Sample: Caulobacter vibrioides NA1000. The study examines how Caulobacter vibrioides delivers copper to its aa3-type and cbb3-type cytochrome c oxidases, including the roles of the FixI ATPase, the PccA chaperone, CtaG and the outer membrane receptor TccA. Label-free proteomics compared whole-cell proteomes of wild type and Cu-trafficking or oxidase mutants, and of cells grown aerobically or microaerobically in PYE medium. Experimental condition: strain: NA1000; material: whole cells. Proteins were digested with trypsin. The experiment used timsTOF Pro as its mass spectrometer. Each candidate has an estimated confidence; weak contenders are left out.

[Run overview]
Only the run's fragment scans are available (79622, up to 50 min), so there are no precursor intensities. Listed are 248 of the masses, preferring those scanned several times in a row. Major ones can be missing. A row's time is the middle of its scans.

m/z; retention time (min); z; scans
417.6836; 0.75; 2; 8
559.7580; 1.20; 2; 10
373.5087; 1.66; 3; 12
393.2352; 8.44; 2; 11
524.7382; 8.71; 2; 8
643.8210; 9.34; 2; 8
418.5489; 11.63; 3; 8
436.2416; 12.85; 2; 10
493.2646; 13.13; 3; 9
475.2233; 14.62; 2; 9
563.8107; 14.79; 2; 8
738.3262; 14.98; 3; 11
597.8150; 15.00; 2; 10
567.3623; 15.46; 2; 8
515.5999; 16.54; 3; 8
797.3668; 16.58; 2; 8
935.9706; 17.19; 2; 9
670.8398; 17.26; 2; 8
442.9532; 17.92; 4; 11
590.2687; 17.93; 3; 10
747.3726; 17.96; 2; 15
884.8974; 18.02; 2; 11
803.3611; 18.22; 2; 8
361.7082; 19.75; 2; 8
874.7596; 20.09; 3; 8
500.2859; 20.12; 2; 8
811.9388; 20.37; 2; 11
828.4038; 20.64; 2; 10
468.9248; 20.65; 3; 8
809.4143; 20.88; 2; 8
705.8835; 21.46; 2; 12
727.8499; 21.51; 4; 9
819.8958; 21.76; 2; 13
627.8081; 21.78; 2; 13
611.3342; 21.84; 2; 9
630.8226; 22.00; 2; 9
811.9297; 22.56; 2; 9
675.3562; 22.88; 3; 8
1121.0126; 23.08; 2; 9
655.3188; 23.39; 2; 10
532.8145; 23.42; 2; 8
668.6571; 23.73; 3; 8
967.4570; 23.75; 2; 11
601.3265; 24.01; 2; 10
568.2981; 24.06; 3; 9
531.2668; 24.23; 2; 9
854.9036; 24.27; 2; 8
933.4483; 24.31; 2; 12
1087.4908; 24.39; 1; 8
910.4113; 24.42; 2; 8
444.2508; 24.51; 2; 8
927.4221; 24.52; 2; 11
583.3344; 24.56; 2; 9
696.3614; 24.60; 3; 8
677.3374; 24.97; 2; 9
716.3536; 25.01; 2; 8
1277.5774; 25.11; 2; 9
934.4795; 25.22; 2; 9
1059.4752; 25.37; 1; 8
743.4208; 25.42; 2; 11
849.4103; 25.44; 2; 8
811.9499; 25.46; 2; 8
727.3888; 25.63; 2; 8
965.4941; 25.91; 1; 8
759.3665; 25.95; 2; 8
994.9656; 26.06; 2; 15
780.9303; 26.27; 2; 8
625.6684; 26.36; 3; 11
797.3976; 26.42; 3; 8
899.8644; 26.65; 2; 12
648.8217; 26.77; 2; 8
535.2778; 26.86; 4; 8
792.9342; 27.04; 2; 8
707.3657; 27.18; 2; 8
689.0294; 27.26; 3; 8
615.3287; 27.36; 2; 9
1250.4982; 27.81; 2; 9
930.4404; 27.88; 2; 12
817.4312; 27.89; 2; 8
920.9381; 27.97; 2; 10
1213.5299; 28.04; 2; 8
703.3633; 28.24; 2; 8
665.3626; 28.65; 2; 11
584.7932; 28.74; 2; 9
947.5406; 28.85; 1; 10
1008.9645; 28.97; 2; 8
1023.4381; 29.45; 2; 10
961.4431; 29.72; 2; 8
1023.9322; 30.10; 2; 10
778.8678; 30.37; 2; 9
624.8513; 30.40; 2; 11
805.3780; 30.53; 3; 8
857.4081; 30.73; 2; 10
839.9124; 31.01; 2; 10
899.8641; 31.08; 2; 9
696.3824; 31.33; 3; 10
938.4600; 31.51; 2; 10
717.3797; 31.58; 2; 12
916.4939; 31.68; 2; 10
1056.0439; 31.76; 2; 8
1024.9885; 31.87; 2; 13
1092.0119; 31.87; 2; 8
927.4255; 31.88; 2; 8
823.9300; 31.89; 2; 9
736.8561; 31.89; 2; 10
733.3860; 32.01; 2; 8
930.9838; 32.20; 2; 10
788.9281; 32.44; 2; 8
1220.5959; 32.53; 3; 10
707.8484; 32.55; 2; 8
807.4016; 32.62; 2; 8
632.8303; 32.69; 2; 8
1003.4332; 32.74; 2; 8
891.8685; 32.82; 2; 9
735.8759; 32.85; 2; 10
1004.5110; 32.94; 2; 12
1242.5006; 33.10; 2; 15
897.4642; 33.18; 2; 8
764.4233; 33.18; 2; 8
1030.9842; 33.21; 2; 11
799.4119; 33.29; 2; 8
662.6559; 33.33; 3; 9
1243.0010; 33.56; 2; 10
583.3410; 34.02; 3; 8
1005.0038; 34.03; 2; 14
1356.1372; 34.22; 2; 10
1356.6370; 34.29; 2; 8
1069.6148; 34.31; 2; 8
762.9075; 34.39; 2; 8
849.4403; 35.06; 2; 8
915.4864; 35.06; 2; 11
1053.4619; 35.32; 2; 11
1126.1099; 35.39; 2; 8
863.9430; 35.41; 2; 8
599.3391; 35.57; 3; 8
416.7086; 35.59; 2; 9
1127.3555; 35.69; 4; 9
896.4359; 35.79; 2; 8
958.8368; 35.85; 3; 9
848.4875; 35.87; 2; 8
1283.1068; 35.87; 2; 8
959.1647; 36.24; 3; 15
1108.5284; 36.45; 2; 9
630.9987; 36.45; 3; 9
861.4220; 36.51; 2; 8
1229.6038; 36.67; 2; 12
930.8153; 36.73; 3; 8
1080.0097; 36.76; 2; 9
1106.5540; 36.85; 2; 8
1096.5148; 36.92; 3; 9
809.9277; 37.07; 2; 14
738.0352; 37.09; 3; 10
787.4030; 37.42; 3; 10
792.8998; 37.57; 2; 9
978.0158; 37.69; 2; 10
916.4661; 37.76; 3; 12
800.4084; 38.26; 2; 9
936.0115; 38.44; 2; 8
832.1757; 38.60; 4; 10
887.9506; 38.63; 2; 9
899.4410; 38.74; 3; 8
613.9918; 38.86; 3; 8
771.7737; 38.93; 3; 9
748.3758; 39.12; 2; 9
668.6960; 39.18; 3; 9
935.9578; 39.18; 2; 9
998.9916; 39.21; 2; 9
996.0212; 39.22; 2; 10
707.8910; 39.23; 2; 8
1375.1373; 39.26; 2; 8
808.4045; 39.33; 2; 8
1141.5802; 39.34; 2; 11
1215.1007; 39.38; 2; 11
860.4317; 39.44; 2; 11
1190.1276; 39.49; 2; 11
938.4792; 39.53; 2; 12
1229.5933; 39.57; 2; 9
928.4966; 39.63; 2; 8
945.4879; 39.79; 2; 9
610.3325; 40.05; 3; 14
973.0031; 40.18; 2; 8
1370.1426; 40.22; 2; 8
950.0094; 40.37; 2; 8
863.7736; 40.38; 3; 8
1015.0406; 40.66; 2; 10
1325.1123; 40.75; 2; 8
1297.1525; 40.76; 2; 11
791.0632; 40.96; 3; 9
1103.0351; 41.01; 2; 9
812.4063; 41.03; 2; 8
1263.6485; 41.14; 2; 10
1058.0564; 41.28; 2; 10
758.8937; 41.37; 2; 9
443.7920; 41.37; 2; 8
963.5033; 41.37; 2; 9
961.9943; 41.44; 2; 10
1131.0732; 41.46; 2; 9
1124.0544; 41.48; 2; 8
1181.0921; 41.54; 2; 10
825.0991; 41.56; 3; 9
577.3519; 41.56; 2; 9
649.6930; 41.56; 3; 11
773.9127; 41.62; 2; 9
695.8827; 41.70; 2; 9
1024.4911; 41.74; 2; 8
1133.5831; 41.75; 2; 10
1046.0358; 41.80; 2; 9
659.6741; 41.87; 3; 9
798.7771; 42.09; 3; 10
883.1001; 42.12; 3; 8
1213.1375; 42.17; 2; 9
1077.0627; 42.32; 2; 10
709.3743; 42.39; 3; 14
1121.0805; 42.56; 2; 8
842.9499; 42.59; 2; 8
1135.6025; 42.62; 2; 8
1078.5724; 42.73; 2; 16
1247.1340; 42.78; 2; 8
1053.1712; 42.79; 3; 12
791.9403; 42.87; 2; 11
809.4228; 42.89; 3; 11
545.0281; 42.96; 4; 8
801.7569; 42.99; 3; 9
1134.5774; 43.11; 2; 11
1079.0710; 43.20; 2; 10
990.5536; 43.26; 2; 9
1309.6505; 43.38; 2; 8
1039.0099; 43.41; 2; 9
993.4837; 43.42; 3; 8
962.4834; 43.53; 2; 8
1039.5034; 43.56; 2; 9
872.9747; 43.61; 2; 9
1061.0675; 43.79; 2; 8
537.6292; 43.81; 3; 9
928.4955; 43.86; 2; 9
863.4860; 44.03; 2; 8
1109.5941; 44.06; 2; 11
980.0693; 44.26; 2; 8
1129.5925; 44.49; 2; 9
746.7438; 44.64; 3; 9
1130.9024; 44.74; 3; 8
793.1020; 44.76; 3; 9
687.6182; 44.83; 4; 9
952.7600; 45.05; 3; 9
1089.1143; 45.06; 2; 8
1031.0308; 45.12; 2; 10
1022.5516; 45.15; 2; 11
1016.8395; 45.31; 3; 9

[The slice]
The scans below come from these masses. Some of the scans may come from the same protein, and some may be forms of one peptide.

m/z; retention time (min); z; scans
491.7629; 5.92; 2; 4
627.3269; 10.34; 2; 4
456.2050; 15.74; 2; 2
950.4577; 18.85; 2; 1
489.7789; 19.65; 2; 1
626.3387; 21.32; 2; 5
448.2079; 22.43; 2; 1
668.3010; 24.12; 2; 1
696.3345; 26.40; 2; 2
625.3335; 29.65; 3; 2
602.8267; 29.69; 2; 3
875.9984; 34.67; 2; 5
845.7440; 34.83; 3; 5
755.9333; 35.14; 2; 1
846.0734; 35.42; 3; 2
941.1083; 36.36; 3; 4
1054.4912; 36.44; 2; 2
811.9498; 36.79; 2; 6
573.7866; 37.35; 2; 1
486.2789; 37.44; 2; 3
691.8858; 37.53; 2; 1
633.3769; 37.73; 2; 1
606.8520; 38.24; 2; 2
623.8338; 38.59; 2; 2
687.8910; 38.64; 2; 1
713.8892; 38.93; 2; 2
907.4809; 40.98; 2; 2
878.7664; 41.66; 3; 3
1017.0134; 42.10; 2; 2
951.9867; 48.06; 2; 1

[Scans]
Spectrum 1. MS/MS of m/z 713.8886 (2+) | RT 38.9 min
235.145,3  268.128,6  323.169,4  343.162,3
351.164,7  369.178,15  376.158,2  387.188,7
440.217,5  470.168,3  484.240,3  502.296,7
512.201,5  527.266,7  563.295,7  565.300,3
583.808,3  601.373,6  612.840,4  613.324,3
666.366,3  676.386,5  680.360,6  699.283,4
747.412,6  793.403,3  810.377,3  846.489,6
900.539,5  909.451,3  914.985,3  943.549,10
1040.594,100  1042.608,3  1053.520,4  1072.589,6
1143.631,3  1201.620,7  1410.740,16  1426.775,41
Peak labels: y(5) = 563.30, y(6) +I = 676.39, y(7) +A = 747.41, y(8) +V = 846.49, y(9) +P = 943.55, y(10) +P = 1040.59, b(4) = 387.19, b(5) +P = 484.24, b(7) +PV = 680.36, y(12)-H2O++ = 612.84, y(12)-NH3++ = 613.32, b(3)-H2O = 268.13, b(4)-H2O = 369.18, prec = 1426.78
Suggested sequence: PSTTPPVAIIMGSR
Confidence: probable
From: N5-carboxyaminoimidazole ribonucleotide mutase (purE, A0A0H3CC72)

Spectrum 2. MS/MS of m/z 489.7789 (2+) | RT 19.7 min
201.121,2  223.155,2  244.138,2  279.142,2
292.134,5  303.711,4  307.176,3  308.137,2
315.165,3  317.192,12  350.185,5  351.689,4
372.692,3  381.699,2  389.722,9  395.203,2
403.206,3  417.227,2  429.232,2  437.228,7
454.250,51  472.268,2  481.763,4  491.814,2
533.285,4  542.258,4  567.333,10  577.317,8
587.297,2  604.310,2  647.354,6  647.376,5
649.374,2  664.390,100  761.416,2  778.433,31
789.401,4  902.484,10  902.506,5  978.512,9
Peak labels: y(3) +AAR = 317.19, y(4) +H = 454.25, y(5) +I = 567.33, y(6) +P = 664.39, y(7) +N = 778.43, y(7)++ = 389.72, b(2) +SL = 201.12, b(3) +N = 315.17, y(4)-NH3 = 437.23, y(6)-NH3 = 647.35, y(7)-NH3 = 761.42
Suggested sequence: SLNPIHAAR
Confidence: secure
From: Tellurium resistance protein terB (CCNA_03795, A0A0H3CCK0)

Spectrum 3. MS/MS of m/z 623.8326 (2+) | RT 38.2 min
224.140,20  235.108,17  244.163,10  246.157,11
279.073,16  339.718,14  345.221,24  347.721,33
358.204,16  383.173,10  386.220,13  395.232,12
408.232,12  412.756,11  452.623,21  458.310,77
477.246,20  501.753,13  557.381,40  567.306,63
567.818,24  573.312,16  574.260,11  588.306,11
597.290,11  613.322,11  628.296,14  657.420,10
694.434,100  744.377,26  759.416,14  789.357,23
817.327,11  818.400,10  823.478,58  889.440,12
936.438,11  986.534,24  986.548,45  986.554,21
Peak labels: y(2) +AR = 246.16, y(4) +VI = 458.31, y(5) +V = 557.38, y(6) +H = 694.43, y(6)++ = 347.72, y(7) +E = 823.48, y(8) +Y = 986.55, y(9)++ +F = 567.31, b(6) = 789.36
Suggested sequence: [Acetyl]-AFYEHVVIAR
Confidence: secure
From: Small ribosomal subunit protein bS6 (rpsF, B8GVN6)

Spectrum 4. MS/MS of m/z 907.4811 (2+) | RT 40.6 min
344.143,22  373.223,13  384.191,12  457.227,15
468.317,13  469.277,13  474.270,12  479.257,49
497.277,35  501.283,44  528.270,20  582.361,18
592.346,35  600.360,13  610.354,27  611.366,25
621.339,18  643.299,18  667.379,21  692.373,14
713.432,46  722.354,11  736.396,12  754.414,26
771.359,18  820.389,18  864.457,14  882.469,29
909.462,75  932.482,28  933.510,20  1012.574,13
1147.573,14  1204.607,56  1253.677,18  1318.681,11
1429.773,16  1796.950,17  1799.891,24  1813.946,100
Peak labels: y(6) = 722.35, y(8) +PL = 932.48, y(11) +SGA = 1147.57, y(12) +G = 1204.61, b(5) = 384.19, b(6) +L = 497.28, b(7) +I = 610.35, b(8) +G = 667.38, b(9) +S = 754.41, b(11) +GA = 882.47, b(6)-H2O = 479.26, b(7)-H2O = 592.35, b(9)-H2O = 736.40, b(11)-H2O = 864.46, a(6) = 469.28, a(7) = 582.36, prec = 1813.95
Suggested sequence: GGPATLIGSGAPLLADTM[Oxidation]R
Confidence: probable
From: tRNA threonylcarbamoyl adenosine modification protein, YeaZ family (CCNA_00057, A0A0H3C4D9)

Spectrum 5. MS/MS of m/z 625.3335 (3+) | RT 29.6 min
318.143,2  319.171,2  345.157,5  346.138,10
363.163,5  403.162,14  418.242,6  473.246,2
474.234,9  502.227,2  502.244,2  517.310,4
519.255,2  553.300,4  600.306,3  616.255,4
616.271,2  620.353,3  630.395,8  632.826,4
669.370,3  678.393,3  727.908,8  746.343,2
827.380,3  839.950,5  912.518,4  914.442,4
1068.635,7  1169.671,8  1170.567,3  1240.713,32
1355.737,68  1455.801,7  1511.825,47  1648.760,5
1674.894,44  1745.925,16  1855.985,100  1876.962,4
Peak labels: y(3) +SGR = 319.17, y(4) +V = 418.24, y(5) +V = 517.31, y(6) +L = 630.40, y(9) +PGQ = 912.52, y(10) +R = 1068.64, y(11) +T = 1169.67, y(12) +A = 1240.71, y(13) +D = 1355.74, y(14)++ +V = 727.91, y(15) +G = 1511.83, y(16) +Y = 1674.89, y(17) +A = 1745.93, b(3) +QAY = 363.16, b(5) +GV = 519.26, y(13)-H2O++ = 669.37, b(3)-H2O = 345.16, b(3)-NH3 = 346.14, b(4)-NH3 = 403.16, b(5)-NH3 = 502.23, b(6)-H2O = 616.27
Suggested sequence: QAYGVDATRPGQLVVSGR
Confidence: secure
From: Stalk cross-band protein StpC (stpC, A0A0H3CAU4)

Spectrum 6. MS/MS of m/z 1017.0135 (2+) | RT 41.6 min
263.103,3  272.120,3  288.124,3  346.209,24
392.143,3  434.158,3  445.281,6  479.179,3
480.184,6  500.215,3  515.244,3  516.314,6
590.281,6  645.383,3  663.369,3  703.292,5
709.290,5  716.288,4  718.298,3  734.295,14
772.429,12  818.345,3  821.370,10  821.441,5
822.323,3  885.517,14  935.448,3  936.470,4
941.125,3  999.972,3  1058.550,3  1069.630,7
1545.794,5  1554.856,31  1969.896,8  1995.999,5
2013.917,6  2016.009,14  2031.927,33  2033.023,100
Peak labels: no assignments
Suggested sequence: unassigned
Seems to contain ions of: FDQSPSATEALLQQAVAAGK (2+), giving b(2) = 263.10, y(4) = 346.21, y(6) = 516.31, y(8) = 772.43, y(9) = 885.52, y(11) = 1069.63, y(16) = 1554.86

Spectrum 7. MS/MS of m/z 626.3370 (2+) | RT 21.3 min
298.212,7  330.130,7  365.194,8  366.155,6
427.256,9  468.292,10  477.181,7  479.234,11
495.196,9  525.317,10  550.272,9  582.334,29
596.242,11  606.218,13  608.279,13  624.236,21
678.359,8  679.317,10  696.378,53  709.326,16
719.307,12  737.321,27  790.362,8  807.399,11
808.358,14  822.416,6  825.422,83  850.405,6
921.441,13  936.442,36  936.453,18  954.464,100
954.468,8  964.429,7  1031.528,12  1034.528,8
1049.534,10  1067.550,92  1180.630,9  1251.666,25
Peak labels: y(4) = 468.29, y(5) +G = 525.32, y(6) +G = 582.33, y(7) +N = 696.38, y(8) +E = 825.42, y(9) +E = 954.46, y(10) +I = 1067.55, y(11) +L = 1180.63, b(3) +ALI = 298.21, b(4) +E = 427.26, b(9) = 921.44, b(10) +I = 1034.53, y(9)-H2O = 936.45, y(10)-H2O = 1049.53, prec = 1251.67, internal-GGHI = 365.19, internal-NGGH = 366.16
Suggested sequence: ALIEENGGHIAK
Confidence: secure
From: Small ribosomal subunit protein bS6 (rpsF, B8GVN6)

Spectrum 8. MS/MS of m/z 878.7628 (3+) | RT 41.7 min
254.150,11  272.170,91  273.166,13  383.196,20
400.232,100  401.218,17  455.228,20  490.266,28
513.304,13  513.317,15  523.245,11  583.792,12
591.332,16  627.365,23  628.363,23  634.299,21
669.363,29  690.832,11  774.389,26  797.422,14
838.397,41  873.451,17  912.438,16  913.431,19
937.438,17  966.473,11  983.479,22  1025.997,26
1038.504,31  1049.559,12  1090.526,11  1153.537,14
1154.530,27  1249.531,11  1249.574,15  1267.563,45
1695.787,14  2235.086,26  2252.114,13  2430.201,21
Peak labels: y(2) +PR = 272.17, y(3) +Q = 400.23, y(4) +L = 513.32, y(5) +N = 627.37, y(6) +M[Oxidation] = 774.39, y(7) +Y = 937.44, y(8) +T = 1038.50, y(9) +D = 1153.54, y(10) +N = 1267.56, y(10)++ = 634.30, y(11)++ +I = 690.83, y(21) = 2252.11, b(4) = 383.20, b(10) = 912.44, b(11) +A = 983.48, b(22) = 2235.09, y(10)-H2O = 1249.57, y(23)-H2O = 2430.20, b(6)-H2O = 523.25, b(9)-NH3 = 838.40, internal-PVG = 254.15
Suggested sequence: DAPVGTNTVGAISAINDTYM[Oxidation]NLQPR
Confidence: secure
From: TonB-dependent outer membrane receptor (CCNA_01034, A0A0H3C8G9)

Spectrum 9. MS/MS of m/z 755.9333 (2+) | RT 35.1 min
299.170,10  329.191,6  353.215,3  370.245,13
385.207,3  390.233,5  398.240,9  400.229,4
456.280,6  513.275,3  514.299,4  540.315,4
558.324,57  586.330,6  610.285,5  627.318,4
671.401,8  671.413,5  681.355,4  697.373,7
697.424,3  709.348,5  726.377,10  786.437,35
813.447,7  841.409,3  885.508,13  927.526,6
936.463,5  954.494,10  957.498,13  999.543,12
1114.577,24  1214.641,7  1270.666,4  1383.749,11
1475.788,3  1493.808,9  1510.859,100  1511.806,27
Peak labels: y(3) +PGR = 329.19, y(4) +A = 400.23, y(6) +SV = 586.33, y(9) +LDL = 927.53, b(4) = 456.28, b(6) +QL = 697.42, prec = 1510.86
Suggested sequence: KVLDQLDLSVAPGR
Confidence: probable
From: Organic solvent resistance transport system ATP-binding protein (CCNA_03810, A0A0H3CG33)
Apparently also in the isolation window: AGIGVDNVDIPAATAK (2+), giving b(4) = 299.17, y(4) = 390.23, b(5) = 398.24, y(6) = 558.32, b(8) = 726.38, y(8) = 786.44, y(9) = 885.51, y(10) = 999.54, y(11) = 1114.58, y(13) = 1270.67, y(14) = 1383.75

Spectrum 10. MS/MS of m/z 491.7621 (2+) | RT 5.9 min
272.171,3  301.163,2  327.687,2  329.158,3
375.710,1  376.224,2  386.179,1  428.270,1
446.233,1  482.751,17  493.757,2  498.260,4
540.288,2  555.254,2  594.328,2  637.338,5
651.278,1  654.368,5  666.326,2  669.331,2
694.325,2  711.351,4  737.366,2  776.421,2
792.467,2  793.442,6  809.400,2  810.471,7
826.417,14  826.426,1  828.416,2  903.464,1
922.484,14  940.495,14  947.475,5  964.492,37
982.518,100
Peak labels: y(2) +PR = 272.17, y(3) +R = 428.27, y(5) +PE = 654.37, y(5)++ = 327.69, y(6) +R = 810.47, b(3) +GDR = 329.16, b(5) +PE = 555.25, b(6) +R = 711.35, y(4)-NH3 = 540.29, y(5)-NH3 = 637.34, y(6)-H2O = 792.47, y(6)-NH3 = 793.44, b(6)-NH3 = 694.33, a(3) = 301.16, prec-H2O++ = 482.75, prec = 982.52
Suggested sequence: GDRPERPR
Confidence: secure
From: Small ribosomal subunit protein bS6 (rpsF, B8GVN6)

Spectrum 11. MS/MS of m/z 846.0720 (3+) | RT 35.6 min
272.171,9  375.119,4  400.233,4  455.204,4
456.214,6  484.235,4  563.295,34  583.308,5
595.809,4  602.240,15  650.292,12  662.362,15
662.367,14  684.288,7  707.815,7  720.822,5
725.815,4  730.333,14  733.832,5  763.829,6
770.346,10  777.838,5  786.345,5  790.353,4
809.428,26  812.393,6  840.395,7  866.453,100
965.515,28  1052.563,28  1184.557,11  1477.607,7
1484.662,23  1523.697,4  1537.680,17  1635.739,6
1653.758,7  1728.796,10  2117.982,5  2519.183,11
Peak labels: y(2) +PR = 272.17, y(3) +Q = 400.23, y(4) +Y = 563.30, y(5) +V = 662.36, y(6) +F = 809.43, y(7) +G = 866.45, y(8) +V = 965.52, y(9) +S = 1052.56, b(4) = 375.12, b(6) +NL = 602.24, b(7) +K = 730.33, b(11) = 1184.56, b(12)++ +D = 650.29, b(14) +NA = 1484.66, b(15)++ +S = 786.35, b(14)-H2O++ = 733.83, b(15)-NH3++ = 777.84, prec-NH3+++ = 840.40, internal-PEEVDN = 684.29
Suggested sequence: SGN[Deamidated]DNLKPEEVDNASVGFVYQPR
Confidence: favoured
Close rivals: SGNDN[Deamidated]LKPEEVDNASVGFVYQPR, outside chance
From: TonB-dependent outer membrane receptor (CCNA_01034, A0A0H3C8G9)

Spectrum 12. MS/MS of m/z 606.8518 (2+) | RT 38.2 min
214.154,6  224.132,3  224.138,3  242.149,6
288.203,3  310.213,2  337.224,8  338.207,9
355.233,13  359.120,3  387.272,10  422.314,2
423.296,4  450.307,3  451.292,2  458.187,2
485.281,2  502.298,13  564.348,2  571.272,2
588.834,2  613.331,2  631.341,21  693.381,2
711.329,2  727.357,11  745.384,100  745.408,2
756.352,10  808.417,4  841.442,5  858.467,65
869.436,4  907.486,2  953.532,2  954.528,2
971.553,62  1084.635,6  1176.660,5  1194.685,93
Peak labels: y(2) +LR = 288.20, y(3) +V = 387.27, y(4) +D = 502.30, y(5) +E = 631.34, y(6) +N = 745.38, y(7) +I = 858.47, y(8) +L = 971.55, y(9) +L = 1084.64, b(2) +QL = 242.15, b(3) +L = 355.23, y(5)-H2O = 613.33, y(7)-NH3 = 841.44, y(8)-H2O = 953.53, y(8)-NH3 = 954.53, b(2)-H2O = 224.14, b(3)-H2O = 337.22, b(3)-NH3 = 338.21, b(4)-H2O = 450.31, b(4)-NH3 = 451.29, b(5)-H2O = 564.35, b(7)-H2O = 808.42, b(8)-H2O = 907.49, a(2) = 214.15, internal-NED = 359.12, internal-NEDV = 458.19
Suggested sequence: QLLINEDVLR
Confidence: secure
From: Small ribosomal subunit protein bS6 (rpsF, B8GVN6)

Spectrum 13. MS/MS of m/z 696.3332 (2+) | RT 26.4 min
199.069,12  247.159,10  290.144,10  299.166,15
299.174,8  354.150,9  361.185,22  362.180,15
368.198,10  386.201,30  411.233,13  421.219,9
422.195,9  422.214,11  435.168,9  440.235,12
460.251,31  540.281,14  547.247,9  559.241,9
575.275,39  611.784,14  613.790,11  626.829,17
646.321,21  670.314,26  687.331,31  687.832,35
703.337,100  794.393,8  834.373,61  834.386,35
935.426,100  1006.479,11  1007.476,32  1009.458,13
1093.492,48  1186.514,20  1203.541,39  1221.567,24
Peak labels: y(2) +DR = 290.14, y(3) +A = 361.19, y(4) +V = 460.25, y(5) +D = 575.28, y(6) +Q = 703.34, y(7) +M = 834.37, y(8) +T = 935.43, y(9) +A = 1006.48, y(10) +S = 1093.49, y(10)++ = 547.25, y(11) +Q = 1221.57, b(3) +GLQ = 299.17, b(4) +S = 386.20, y(11)-H2O = 1203.54, b(4)-H2O = 368.20, b(6)-H2O = 540.28, prec-H2O++ = 687.33, prec-NH3++ = 687.83
Suggested sequence: GLQSATMQDVADR
Confidence: secure
From: TetR-family transcriptional regulator (CCNA_01608, A0A0H3C8I5)

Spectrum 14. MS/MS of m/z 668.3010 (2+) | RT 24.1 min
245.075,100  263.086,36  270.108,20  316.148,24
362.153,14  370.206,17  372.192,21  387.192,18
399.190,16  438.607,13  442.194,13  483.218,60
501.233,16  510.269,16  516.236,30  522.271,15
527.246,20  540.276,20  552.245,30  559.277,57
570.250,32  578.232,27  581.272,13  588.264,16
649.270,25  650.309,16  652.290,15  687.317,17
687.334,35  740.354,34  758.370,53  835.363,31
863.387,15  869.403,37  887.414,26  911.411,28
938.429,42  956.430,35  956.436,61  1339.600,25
Peak labels: y(2) +ED = 263.09, y(3) +V = 362.15, y(5) +ES = 578.23, y(6) +A = 649.27, y(8) +SV = 835.36, b(4) = 372.19, b(5) +E = 501.23, b(6) +S = 588.26, b(7) +V = 687.33, b(8) +A = 758.37, b(9) +E = 887.41, y(2)-H2O = 245.08, b(5)-H2O = 483.22, b(6)-H2O = 570.25, b(8)-H2O = 740.35, b(9)-H2O = 869.40, b(10)-H2O = 956.43, internal-ESVA = 387.19
Suggested sequence: AAQTESVAESVED
Confidence: secure
From: N5-carboxyaminoimidazole ribonucleotide mutase (purE, A0A0H3CC72)

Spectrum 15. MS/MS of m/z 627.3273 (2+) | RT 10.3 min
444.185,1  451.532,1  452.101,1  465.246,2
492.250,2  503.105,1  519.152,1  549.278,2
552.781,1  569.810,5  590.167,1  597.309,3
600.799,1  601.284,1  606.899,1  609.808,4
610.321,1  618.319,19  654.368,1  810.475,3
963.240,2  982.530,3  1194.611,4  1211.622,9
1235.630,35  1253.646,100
Peak labels: y(5) = 654.37, y(6) +R = 810.48, y(8) +GD = 982.53, y(9)++ +R = 569.81, b(4) = 444.19, prec-H2O++ = 618.32, prec = 1253.65
Suggested sequence: DRGDRPERPR
Confidence: probable
From: Small ribosomal subunit protein bS6 (rpsF, B8GVN6)

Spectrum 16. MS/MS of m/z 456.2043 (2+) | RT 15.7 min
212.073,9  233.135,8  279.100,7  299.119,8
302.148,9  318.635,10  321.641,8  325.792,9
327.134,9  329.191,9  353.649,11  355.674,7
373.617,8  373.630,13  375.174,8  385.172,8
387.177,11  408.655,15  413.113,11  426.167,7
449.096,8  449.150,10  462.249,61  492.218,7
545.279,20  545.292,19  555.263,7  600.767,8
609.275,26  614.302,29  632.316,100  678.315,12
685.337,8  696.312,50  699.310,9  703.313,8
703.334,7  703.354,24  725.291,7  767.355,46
Peak labels: y(3) +TWR = 462.25, y(4) +M[Oxidation] = 609.28, y(5) +S = 696.31, y(6) +A = 767.36, y(4)-CH4SO = 545.28, y(5)-CH4SO = 632.32, y(5)-H2O = 678.32, y(6)-CH4SO = 703.35, y(6)-H2O++ = 375.17
Suggested sequence: GSASM[Oxidation]TWR
Confidence: secure
From: TonB-dependent outer membrane receptor (CCNA_01034, A0A0H3C8G9)

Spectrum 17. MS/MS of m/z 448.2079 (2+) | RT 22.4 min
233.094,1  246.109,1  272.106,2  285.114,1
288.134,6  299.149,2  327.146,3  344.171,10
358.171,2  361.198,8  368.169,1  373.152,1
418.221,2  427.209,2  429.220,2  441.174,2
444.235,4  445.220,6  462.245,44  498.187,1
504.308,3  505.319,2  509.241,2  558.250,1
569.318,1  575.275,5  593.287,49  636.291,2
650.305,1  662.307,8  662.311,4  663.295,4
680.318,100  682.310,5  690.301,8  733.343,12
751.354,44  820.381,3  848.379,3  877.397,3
Compared with scan 16, the neutral mass is about 15.99 Da lighter. The peaks in common include that scan's y(3). Moved by the same mass: scan 16's y(4) to 593.29, y(5) to 680.32, y(6) to 751.35.
Peak labels: y(2) +WR = 361.20, y(3) +T = 462.25, y(4) +M = 593.29, y(5) +S = 680.32, y(6) +A = 751.35, y(2)-NH3 = 344.17, y(3)-H2O = 444.24, y(3)-NH3 = 445.22, y(4)-H2O = 575.28, y(5)-H2O = 662.31, y(5)-NH3 = 663.30, y(6)-H2O = 733.34, y(7)-H2O = 820.38, internal-MT = 233.09, internal-SAS = 246.11, internal-TW = 288.13
Suggested sequence: GSASMTWR
Confidence: secure
From: TonB-dependent outer membrane receptor (CCNA_01034, A0A0H3C8G9)

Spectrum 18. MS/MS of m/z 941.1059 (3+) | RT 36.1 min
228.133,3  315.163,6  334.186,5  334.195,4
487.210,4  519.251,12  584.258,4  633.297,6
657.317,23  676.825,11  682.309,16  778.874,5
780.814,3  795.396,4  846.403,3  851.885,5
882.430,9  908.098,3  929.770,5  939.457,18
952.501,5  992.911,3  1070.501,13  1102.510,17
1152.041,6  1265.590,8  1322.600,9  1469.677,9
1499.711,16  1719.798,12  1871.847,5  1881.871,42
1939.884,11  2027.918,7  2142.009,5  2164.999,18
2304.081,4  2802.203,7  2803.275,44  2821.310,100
Peak labels: y(5) = 519.25, y(6) +Y = 682.31, y(7) +L = 795.40, y(8) +S = 882.43, y(9) +G = 939.46, y(10) +Y = 1102.51, y(11) +Y = 1265.59, y(11)++ = 633.30, y(12) +G = 1322.60, y(13) +F = 1469.68, y(17) = 1871.85, y(20) +PPV = 2165.00, b(2) +NI = 228.13, b(6) = 657.32, b(13)++ = 676.83, b(14) +F = 1499.71, b(15)++ +G = 778.87, b(16) +Y = 1719.80, b(18) +YG = 1939.88, b(20)++ +SL = 1070.50, b(21)++ +Y = 1152.04, b(16)-NH3++ = 851.89, prec = 2821.31, internal-ADK = 315.16
Suggested sequence: NIADKDPPVSSNNFGYYGSLYN[Deamidated]ATGR
Confidence: favoured
From: TonB-dependent outer membrane receptor (CCNA_01034, A0A0H3C8G9), if the peptide is right

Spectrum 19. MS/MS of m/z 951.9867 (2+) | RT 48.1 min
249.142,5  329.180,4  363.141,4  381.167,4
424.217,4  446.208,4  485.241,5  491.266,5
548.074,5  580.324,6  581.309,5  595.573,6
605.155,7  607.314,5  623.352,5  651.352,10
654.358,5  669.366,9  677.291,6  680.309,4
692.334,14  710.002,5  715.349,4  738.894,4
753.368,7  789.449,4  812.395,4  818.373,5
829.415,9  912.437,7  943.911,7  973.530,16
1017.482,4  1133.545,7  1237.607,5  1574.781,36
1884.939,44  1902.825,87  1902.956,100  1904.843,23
Peak labels: y(7) = 789.45, y(9) +PS = 973.53, y(10) +C[Carbamidomethyl] = 1133.55, y(15) = 1574.78, b(3) +INT = 329.18, b(7) = 669.37, y(16)-H2O++ = 829.42, b(7)-H2O = 651.35, b(8)-NH3 = 753.37, b(9)-H2O = 912.44, prec = 1902.96
Suggested sequence: INTPTAATC[Carbamidomethyl]PSASTIEIR
Confidence: probable
From: TonB-dependent outer membrane receptor (CCNA_01034, A0A0H3C8G9)

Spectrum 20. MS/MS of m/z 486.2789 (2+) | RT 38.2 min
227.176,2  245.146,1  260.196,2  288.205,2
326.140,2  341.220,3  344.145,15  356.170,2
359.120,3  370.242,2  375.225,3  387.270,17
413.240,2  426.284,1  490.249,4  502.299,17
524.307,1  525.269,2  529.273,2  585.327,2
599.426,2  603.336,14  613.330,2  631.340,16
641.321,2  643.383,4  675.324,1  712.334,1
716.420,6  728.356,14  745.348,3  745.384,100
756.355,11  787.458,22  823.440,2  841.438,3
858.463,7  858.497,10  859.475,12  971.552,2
Against scan 12, the neutral mass is about 241.15 Da lighter. Shared peaks include that scan's y(2), y(3), y(4), y(5), y(6) and y(7).
Peak labels: y(2) +LR = 288.21, y(3) +V = 387.27, y(4) +D = 502.30, y(5) +E = 631.34, y(6) +N = 745.38, y(7) +I = 858.46, b(2) +LI = 227.18, b(3) +N = 341.22, y(3)-NH3 = 370.24, y(5)-H2O = 613.33, y(6)-NH3 = 728.36, y(7)-NH3 = 841.44, prec = 971.55, internal-EDV = 344.15, internal-NED = 359.12
Suggested sequence: LINEDVLR
Confidence: secure
From: Small ribosomal subunit protein bS6 (rpsF, B8GVN6)

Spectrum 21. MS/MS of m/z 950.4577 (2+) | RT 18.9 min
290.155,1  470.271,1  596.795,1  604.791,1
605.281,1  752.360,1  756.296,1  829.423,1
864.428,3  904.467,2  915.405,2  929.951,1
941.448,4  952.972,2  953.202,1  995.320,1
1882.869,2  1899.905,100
Peak labels: y(15)++ = 864.43, b(10)++ = 604.79, prec-H2O++ = 941.45, prec = 1899.91
Suggested sequence: GDRPERPREDFGAQAQA
Confidence: uncertain
From: Small ribosomal subunit protein bS6 (rpsF, B8GVN6), if the peptide is right

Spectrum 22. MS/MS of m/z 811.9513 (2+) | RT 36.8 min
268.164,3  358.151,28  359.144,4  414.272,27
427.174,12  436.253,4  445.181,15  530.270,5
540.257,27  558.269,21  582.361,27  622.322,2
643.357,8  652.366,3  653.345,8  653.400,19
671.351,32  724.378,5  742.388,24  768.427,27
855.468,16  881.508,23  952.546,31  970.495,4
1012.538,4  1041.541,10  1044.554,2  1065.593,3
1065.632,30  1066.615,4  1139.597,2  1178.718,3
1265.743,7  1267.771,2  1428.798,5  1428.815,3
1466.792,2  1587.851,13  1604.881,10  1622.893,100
Peak labels: y(4) = 414.27, y(6) +PA = 582.36, y(7) +A = 653.40, y(8) +D = 768.43, y(9) +I = 881.51, y(10) +A = 952.55, y(11) +L = 1065.63, y(12) +L = 1178.72, y(13) +S = 1265.74, y(14) +Y = 1428.82, b(3) +GHY = 358.15, b(4) +S = 445.18, b(5) +L = 558.27, b(6) +L = 671.35, b(7) +A = 742.39, b(8) +I = 855.47, b(9) +D = 970.50, b(10) +A = 1041.54, b(4)-H2O = 427.17, b(5)-H2O = 540.26, b(6)-H2O = 653.35, b(7)-H2O = 724.38, a(5) = 530.27, a(6) = 643.36, prec = 1622.89, internal-PAV = 268.16, internal-PAPAV = 436.25
Suggested sequence: GHYSLLAIDAPAPAVK
Confidence: secure
From: Small ribosomal subunit protein bS6 (rpsF, B8GVN6)

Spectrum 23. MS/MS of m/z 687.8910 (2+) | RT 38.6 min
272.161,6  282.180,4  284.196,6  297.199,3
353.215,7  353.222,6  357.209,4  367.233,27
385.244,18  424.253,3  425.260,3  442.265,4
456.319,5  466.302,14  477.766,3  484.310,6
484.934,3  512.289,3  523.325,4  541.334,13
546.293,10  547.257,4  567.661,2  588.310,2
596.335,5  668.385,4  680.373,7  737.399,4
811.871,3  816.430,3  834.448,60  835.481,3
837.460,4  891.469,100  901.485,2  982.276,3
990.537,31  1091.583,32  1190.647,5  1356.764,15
Peak labels: y(6) = 680.37, y(7) +G = 737.40, y(8) +P = 834.45, y(9) +G = 891.47, y(10) +V = 990.54, y(11) +T = 1091.58, y(11)++ = 546.29, y(12) +V = 1190.65, b(3) +IAV = 284.20, b(4) +T = 385.24, b(5) +V = 484.31, b(6) +G = 541.33, y(8)-H2O = 816.43, b(4)-H2O = 367.23, b(5)-H2O = 466.30, b(6)-H2O = 523.33, a(5) = 456.32, internal-AVT = 272.16
Suggested sequence: IAVTVGPGSFTGLR
Confidence: secure
From: tRNA threonylcarbamoyl adenosine modification protein, YeaZ family (CCNA_00057, A0A0H3C4D9)

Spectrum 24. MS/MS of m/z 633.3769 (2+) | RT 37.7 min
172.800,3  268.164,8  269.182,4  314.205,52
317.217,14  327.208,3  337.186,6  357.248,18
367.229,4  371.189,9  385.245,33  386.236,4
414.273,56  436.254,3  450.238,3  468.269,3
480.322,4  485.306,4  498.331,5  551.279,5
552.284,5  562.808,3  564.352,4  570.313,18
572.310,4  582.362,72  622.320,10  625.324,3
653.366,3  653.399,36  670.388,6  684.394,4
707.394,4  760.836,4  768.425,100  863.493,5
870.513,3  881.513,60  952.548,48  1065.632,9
Relative to scan 22, the neutral mass is about 357.15 Da lighter. Recurring here: that scan's y(4), y(6), y(7), y(8), y(9), y(10) and y(11). Shifted by that mass: scan 22's b(6) to 314.21 (b(3) here), b(7) to 385.25 (b(4) here), b(8) to 498.33 (b(5) here), b(10) to 684.39 (b(7) here).
Peak labels: y(3) +AVK = 317.22, y(4) +P = 414.27, y(5) +A = 485.31, y(6) +P = 582.36, y(7) +A = 653.40, y(7)++ = 327.21, y(8) +D = 768.43, y(9) +I = 881.51, y(10) +A = 952.55, y(11) +L = 1065.63, b(3) +SLL = 314.21, b(4) +A = 385.25, b(5) +I = 498.33, b(7) +DA = 684.39, y(9)-H2O = 863.49, y(10)-NH3++ = 468.27, b(4)-H2O = 367.23, b(5)-H2O = 480.32, a(4) = 357.25, internal-PAV = 268.16, internal-APAP = 337.19, internal-PAPAV = 436.25
Suggested sequence: SLLAIDAPAPAVK
Confidence: secure
From: Small ribosomal subunit protein bS6 (rpsF, B8GVN6)

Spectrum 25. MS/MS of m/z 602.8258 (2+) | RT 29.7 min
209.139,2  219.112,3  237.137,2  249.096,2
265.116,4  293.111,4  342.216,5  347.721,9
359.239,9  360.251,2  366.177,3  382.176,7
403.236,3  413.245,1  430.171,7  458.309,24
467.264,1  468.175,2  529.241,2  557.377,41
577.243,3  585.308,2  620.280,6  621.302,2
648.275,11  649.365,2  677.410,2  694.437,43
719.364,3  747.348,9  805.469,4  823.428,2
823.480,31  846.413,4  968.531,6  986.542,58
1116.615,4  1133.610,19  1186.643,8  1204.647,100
Compared with scan 3, the neutral mass is about 42.01 Da lighter. Recurring here: that scan's y(4), y(5), y(6), y(6)++, y(7) and y(8). Moved by the same mass: scan 3's b(6) to 747.35.
Peak labels: y(3) +IAR = 359.24, y(4) +V = 458.31, y(5) +V = 557.38, y(6) +H = 694.44, y(6)++ = 347.72, y(7) +E = 823.48, y(8) +Y = 986.54, y(9) +F = 1133.61, b(2) +AF = 219.11, b(3) +Y = 382.18, b(5) +EH = 648.28, b(6) +V = 747.35, b(7) +V = 846.41, y(3)-NH3 = 342.22, y(6)-NH3 = 677.41, y(7)-H2O = 805.47, y(7)-H2O++ = 403.24, y(8)-H2O = 968.53, a(5) = 620.28, prec = 1204.65, internal-HV-CO = 209.14, internal-HV = 237.14, internal-YE-CO = 265.12, internal-YE = 293.11, internal-EHV = 366.18, internal-YEH = 430.17, internal-YEHV = 529.24, internal-FYEH = 577.24
Suggested sequence: AFYEHVVIAR
Confidence: secure
From: Small ribosomal subunit protein bS6 (rpsF, B8GVN6)

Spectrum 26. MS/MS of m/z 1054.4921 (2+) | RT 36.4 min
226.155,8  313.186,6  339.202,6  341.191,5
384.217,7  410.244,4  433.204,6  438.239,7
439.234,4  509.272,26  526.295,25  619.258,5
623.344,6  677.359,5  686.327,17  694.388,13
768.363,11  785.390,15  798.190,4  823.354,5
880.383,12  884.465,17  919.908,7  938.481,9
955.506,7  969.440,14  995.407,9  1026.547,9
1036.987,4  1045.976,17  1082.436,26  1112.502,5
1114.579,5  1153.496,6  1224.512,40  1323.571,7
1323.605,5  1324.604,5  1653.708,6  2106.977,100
Peak labels: y(3) +EER = 433.20, y(5) +DA = 619.26, y(7) +GF = 823.35, y(8) +G = 880.38, y(9) +D = 995.41, y(10) +S = 1082.44, y(11) +A = 1153.50, y(12) +A = 1224.51, y(13) +V = 1323.57, y(16) +AC[Carbamidomethyl]V = 1653.71, y(18)++ +NA = 919.91, y(19)++ +V = 969.44, b(4) = 384.22, b(6) +AA = 526.30, b(7) +C[Carbamidomethyl] = 686.33, b(8) +V = 785.39, b(9) +V = 884.47, b(10) +A = 955.51, b(11) +A = 1026.55, b(5)-NH3 = 438.24, b(6)-NH3 = 509.27, b(8)-NH3 = 768.36, b(10)-NH3 = 938.48, prec-NH3++ = 1045.98, internal-VVN = 313.19
Suggested sequence: AVVNAAC[Carbamidomethyl]VVAASDGGFDAEER
Confidence: secure
From: Tellurium resistance protein terB (CCNA_03795, A0A0H3CCK0)

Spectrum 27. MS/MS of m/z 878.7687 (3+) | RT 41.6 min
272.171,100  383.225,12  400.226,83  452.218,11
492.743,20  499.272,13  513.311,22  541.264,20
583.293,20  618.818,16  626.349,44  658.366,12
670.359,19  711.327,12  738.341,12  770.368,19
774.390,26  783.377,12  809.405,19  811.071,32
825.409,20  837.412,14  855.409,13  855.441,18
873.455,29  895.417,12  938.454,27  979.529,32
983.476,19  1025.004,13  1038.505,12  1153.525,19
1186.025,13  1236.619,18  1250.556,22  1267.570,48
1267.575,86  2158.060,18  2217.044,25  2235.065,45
The same precursor as scan 8 and at about the same time. Shared peaks include that scan's b(22), y(2), y(3), y(4), y(6), y(8), y(9) and y(10).
Peak labels: y(2) +PR = 272.17, y(3) +Q = 400.23, y(4) +L = 513.31, y(6) +M[Oxidation]N = 774.39, y(8) +TY = 1038.51, y(9) +D = 1153.53, y(10) +N = 1267.58, b(6) = 541.26, b(9) +NTV = 855.41, b(11) +GA = 983.48, b(22) = 2235.07, y(7)-CH4SO = 873.46, y(10)-NH3 = 1250.56, b(8)-H2O = 738.34, b(9)-H2O = 837.41, b(10)-NH3 = 895.42, b(14)-H2O = 1236.62, b(22)-H2O = 2217.04
Suggested sequence: DAPVGTNTVGAISAINDTYM[Oxidation]NLQPR
Confidence: probable
From: TonB-dependent outer membrane receptor (CCNA_01034, A0A0H3C8G9)

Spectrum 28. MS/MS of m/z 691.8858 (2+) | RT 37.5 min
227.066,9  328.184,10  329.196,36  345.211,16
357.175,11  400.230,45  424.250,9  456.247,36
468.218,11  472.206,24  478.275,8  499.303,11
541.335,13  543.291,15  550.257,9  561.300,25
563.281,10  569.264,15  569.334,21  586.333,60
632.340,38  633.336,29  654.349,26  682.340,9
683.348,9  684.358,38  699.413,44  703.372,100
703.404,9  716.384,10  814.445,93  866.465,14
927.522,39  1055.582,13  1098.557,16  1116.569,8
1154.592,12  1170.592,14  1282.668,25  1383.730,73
Relative to scan 9, this peptide measures about 128.10 Da lighter. The peaks in common include scan 9's y(3), y(4), y(6) and y(9). Moved by the same mass: that scan's b(4) to 328.18 (b(3) here), b(6) to 569.33 (b(5) here).
Peak labels: y(3) +PGR = 329.20, y(4) +A = 400.23, y(5) +V = 499.30, y(6) +S = 586.33, y(7) +L = 699.41, y(8) +D = 814.45, y(9) +L = 927.52, y(10) +Q = 1055.58, y(11) +D = 1170.59, b(3) +VLD = 328.18, b(4) +Q = 456.25, b(5) +L = 569.33, b(6) +D = 684.36, y(12)-H2O++ = 633.34, b(8)-H2O = 866.47, a(5) = 541.34, internal-LDQ = 357.18, internal-DQLD = 472.21
Suggested sequence: VLDQLDLSVAPGR
Confidence: secure
From: Organic solvent resistance transport system ATP-binding protein (CCNA_03810, A0A0H3CG33)

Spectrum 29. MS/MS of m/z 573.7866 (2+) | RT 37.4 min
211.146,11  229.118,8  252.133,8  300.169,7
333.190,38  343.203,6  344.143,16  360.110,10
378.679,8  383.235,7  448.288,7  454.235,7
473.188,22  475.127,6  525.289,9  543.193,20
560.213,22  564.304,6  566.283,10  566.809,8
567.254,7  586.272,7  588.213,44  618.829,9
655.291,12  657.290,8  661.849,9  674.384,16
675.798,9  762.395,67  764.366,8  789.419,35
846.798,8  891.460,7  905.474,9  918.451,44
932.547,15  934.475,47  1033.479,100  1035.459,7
Peak labels: y(2) +WK = 333.19, y(5) +DLI = 674.38, y(6) +D = 789.42, y(7) +E = 918.45, y(8) +D = 1033.48, b(2) +ID = 229.12, b(4) +ED = 473.19, b(5) +D = 588.21, internal-IW = 300.17, internal-DDL = 344.14, internal-DEDD = 475.13
Suggested sequence: IDEDDLIWK
Confidence: secure
From: Peptidyl-tRNA hydrolase family protein ArfB (arfB, A0A0H3C7J9)

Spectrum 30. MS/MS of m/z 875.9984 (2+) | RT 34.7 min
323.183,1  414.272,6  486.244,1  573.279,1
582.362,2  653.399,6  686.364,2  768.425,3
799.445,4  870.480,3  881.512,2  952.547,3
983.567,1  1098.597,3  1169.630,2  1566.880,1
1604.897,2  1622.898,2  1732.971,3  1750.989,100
Against scan 22, this peptide measures about 128.09 Da heavier. The peaks in common include that scan's y(4), y(6), y(7), y(8), y(9) and y(10). Shifted by that mass: that scan's b(3) to 486.24 (b(4) here), b(4) to 573.28 (b(5) here), b(5) to 686.36 (b(6) here), b(6) to 799.45 (b(7) here), b(7) to 870.48 (b(8) here).
Peak labels: y(4) = 414.27, y(6) +PA = 582.36, y(7) +A = 653.40, y(8) +D = 768.43, y(9) +I = 881.51, y(10) +A = 952.55, y(16) = 1622.90, b(3) +KGH = 323.18, b(4) +Y = 486.24, b(5) +S = 573.28, b(6) +L = 686.36, b(7) +L = 799.45, b(8) +A = 870.48, b(9) +I = 983.57, b(10) +D = 1098.60, b(11) +A = 1169.63, b(16) = 1604.90, prec = 1750.99
Suggested sequence: KGHYSLLAIDAPAPAVK
Confidence: secure
From: Small ribosomal subunit protein bS6 (rpsF, B8GVN6)

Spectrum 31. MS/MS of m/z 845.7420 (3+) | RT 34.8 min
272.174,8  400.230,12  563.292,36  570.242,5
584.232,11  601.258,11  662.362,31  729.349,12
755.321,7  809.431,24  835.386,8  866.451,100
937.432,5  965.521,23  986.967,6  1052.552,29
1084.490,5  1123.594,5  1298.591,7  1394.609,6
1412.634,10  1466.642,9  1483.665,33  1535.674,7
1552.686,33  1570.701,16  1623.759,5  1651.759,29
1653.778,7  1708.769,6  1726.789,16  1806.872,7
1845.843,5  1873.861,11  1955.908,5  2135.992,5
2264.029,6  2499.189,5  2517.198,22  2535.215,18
Peak labels: y(2) +PR = 272.17, y(3) +Q = 400.23, y(4) +Y = 563.29, y(5) +V = 662.36, y(6) +F = 809.43, y(7) +G = 866.45, y(8) +V = 965.52, y(9) +S = 1052.55, y(10) +A = 1123.59, y(16) = 1806.87, b(6) = 601.26, b(7) +K = 729.35, b(10) +PEE = 1084.49, b(12) +VD = 1298.59, b(13) +N = 1412.63, b(14) +A = 1483.67, b(15) +S = 1570.70, b(16)++ +V = 835.39, b(17) +G = 1726.79, b(18) +F = 1873.86, b(18)++ = 937.43, b(19)++ +V = 986.97, b(20) +Y = 2135.99, b(21) +Q = 2264.03, b(6)-NH3 = 584.23, b(13)-H2O = 1394.61, b(14)-NH3 = 1466.64, b(15)-H2O = 1552.69, b(16)-H2O = 1651.76, b(17)-H2O = 1708.77, b(19)-NH3 = 1955.91, prec = 2535.22, internal-PEEVD = 570.24
Suggested sequence: SGNDNLKPEEVDNASVGFVYQPR
Confidence: secure
From: TonB-dependent outer membrane receptor (CCNA_01034, A0A0H3C8G9)

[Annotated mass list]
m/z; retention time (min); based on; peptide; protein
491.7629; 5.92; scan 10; GDRPERPR; rpsF
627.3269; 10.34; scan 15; DRGDRPERPR; rpsF
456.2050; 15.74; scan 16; GSASM[Oxidation]TWR; TonB-dependent outer membrane receptor (A0A0H3C8G9)
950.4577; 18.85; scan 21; GDRPERPREDFGAQAQA (uncertain); rpsF, if the peptide is right
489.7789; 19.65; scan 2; SLNPIHAAR; Tellurium resistance protein terB (A0A0H3CCK0)
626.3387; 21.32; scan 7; ALIEENGGHIAK; rpsF
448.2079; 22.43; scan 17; GSASMTWR; TonB-dependent outer membrane receptor (A0A0H3C8G9)
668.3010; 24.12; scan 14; AAQTESVAESVED; purE
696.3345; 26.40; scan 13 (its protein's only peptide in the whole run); GLQSATMQDVADR; TetR-family transcriptional regulator (A0A0H3C8I5) (rests on one peptide)
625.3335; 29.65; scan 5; QAYGVDATRPGQLVVSGR; stpC
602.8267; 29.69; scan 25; AFYEHVVIAR; rpsF
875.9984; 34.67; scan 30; KGHYSLLAIDAPAPAVK; rpsF
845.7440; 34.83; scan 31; SGNDNLKPEEVDNASVGFVYQPR; TonB-dependent outer membrane receptor (A0A0H3C8G9)
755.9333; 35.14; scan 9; KVLDQLDLSVAPGR; Organic solvent resistance transport system ATP-binding protein (A0A0H3CG33)
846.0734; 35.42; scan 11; SGN[Deamidated]DNLKPEEVDNASVGFVYQPR (site uncertain); TonB-dependent outer membrane receptor (A0A0H3C8G9)
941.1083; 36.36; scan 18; NIADKDPPVSSNNFGYYGSLYN[Deamidated]ATGR (uncertain); TonB-dependent outer membrane receptor (A0A0H3C8G9), if the peptide is right
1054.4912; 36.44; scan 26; AVVNAAC[Carbamidomethyl]VVAASDGGFDAEER; Tellurium resistance protein terB (A0A0H3CCK0)
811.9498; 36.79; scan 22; GHYSLLAIDAPAPAVK; rpsF
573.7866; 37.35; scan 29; IDEDDLIWK; arfB
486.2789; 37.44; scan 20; LINEDVLR; rpsF
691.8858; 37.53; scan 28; VLDQLDLSVAPGR; Organic solvent resistance transport system ATP-binding protein (A0A0H3CG33)
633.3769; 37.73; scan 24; SLLAIDAPAPAVK; rpsF
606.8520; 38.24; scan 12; QLLINEDVLR; rpsF
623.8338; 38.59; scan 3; [Acetyl]-AFYEHVVIAR; rpsF
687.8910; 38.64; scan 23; IAVTVGPGSFTGLR; tRNA threonylcarbamoyl adenosine modification protein, YeaZ family (A0A0H3C4D9)
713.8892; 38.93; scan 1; PSTTPPVAIIMGSR; purE
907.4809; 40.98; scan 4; GGPATLIGSGAPLLADTM[Oxidation]R; tRNA threonylcarbamoyl adenosine modification protein, YeaZ family (A0A0H3C4D9)
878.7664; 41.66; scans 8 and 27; DAPVGTNTVGAISAINDTYM[Oxidation]NLQPR; TonB-dependent outer membrane receptor (A0A0H3C8G9)
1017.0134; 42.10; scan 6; unassigned; -
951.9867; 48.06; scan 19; INTPTAATC[Carbamidomethyl]PSASTIEIR; TonB-dependent outer membrane receptor (A0A0H3C8G9)

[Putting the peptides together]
- Scans 1 and 14: 2 peptides of N5-carboxyaminoimidazole ribonucleotide mutase (purE, A0A0H3CC72). These scans cover residues 2-15 and 151-163 of its 163 residues.
- Scans 2 and 26: 2 peptides of Tellurium resistance protein terB (CCNA_03795, A0A0H3CCK0). These scans cover residues 2-10 and 106-126 of its 152 residues.
- Scans 3, 7, 10, 12, 15, 20, 22, 24, 25 and 30: 9 peptides of Small ribosomal subunit protein bS6 (rpsF, B8GVN6). These scans cover residues 2-11, 28-39, 57-73, 78-87 and 108-117 of its 126 residues. Scan 21 may belong here too.
- Scans 4 and 23: 2 peptides of tRNA threonylcarbamoyl adenosine modification protein, YeaZ family (CCNA_00057, A0A0H3C4D9). These scans cover residues 59-72 and 149-167 of its 211 residues.
- Scans 8, 11, 16, 17, 19, 27 and 31: 4 peptides of TonB-dependent outer membrane receptor (CCNA_01034, A0A0H3C8G9). These scans cover residues 800-840, 892-916 and 991-998 of its 1094 residues. Scan 18 may belong here too.
- Scans 9 and 28: 2 peptides of Organic solvent resistance transport system ATP-binding protein (CCNA_03810, A0A0H3CG33). These scans cover residues 21-34 of its 256 residues.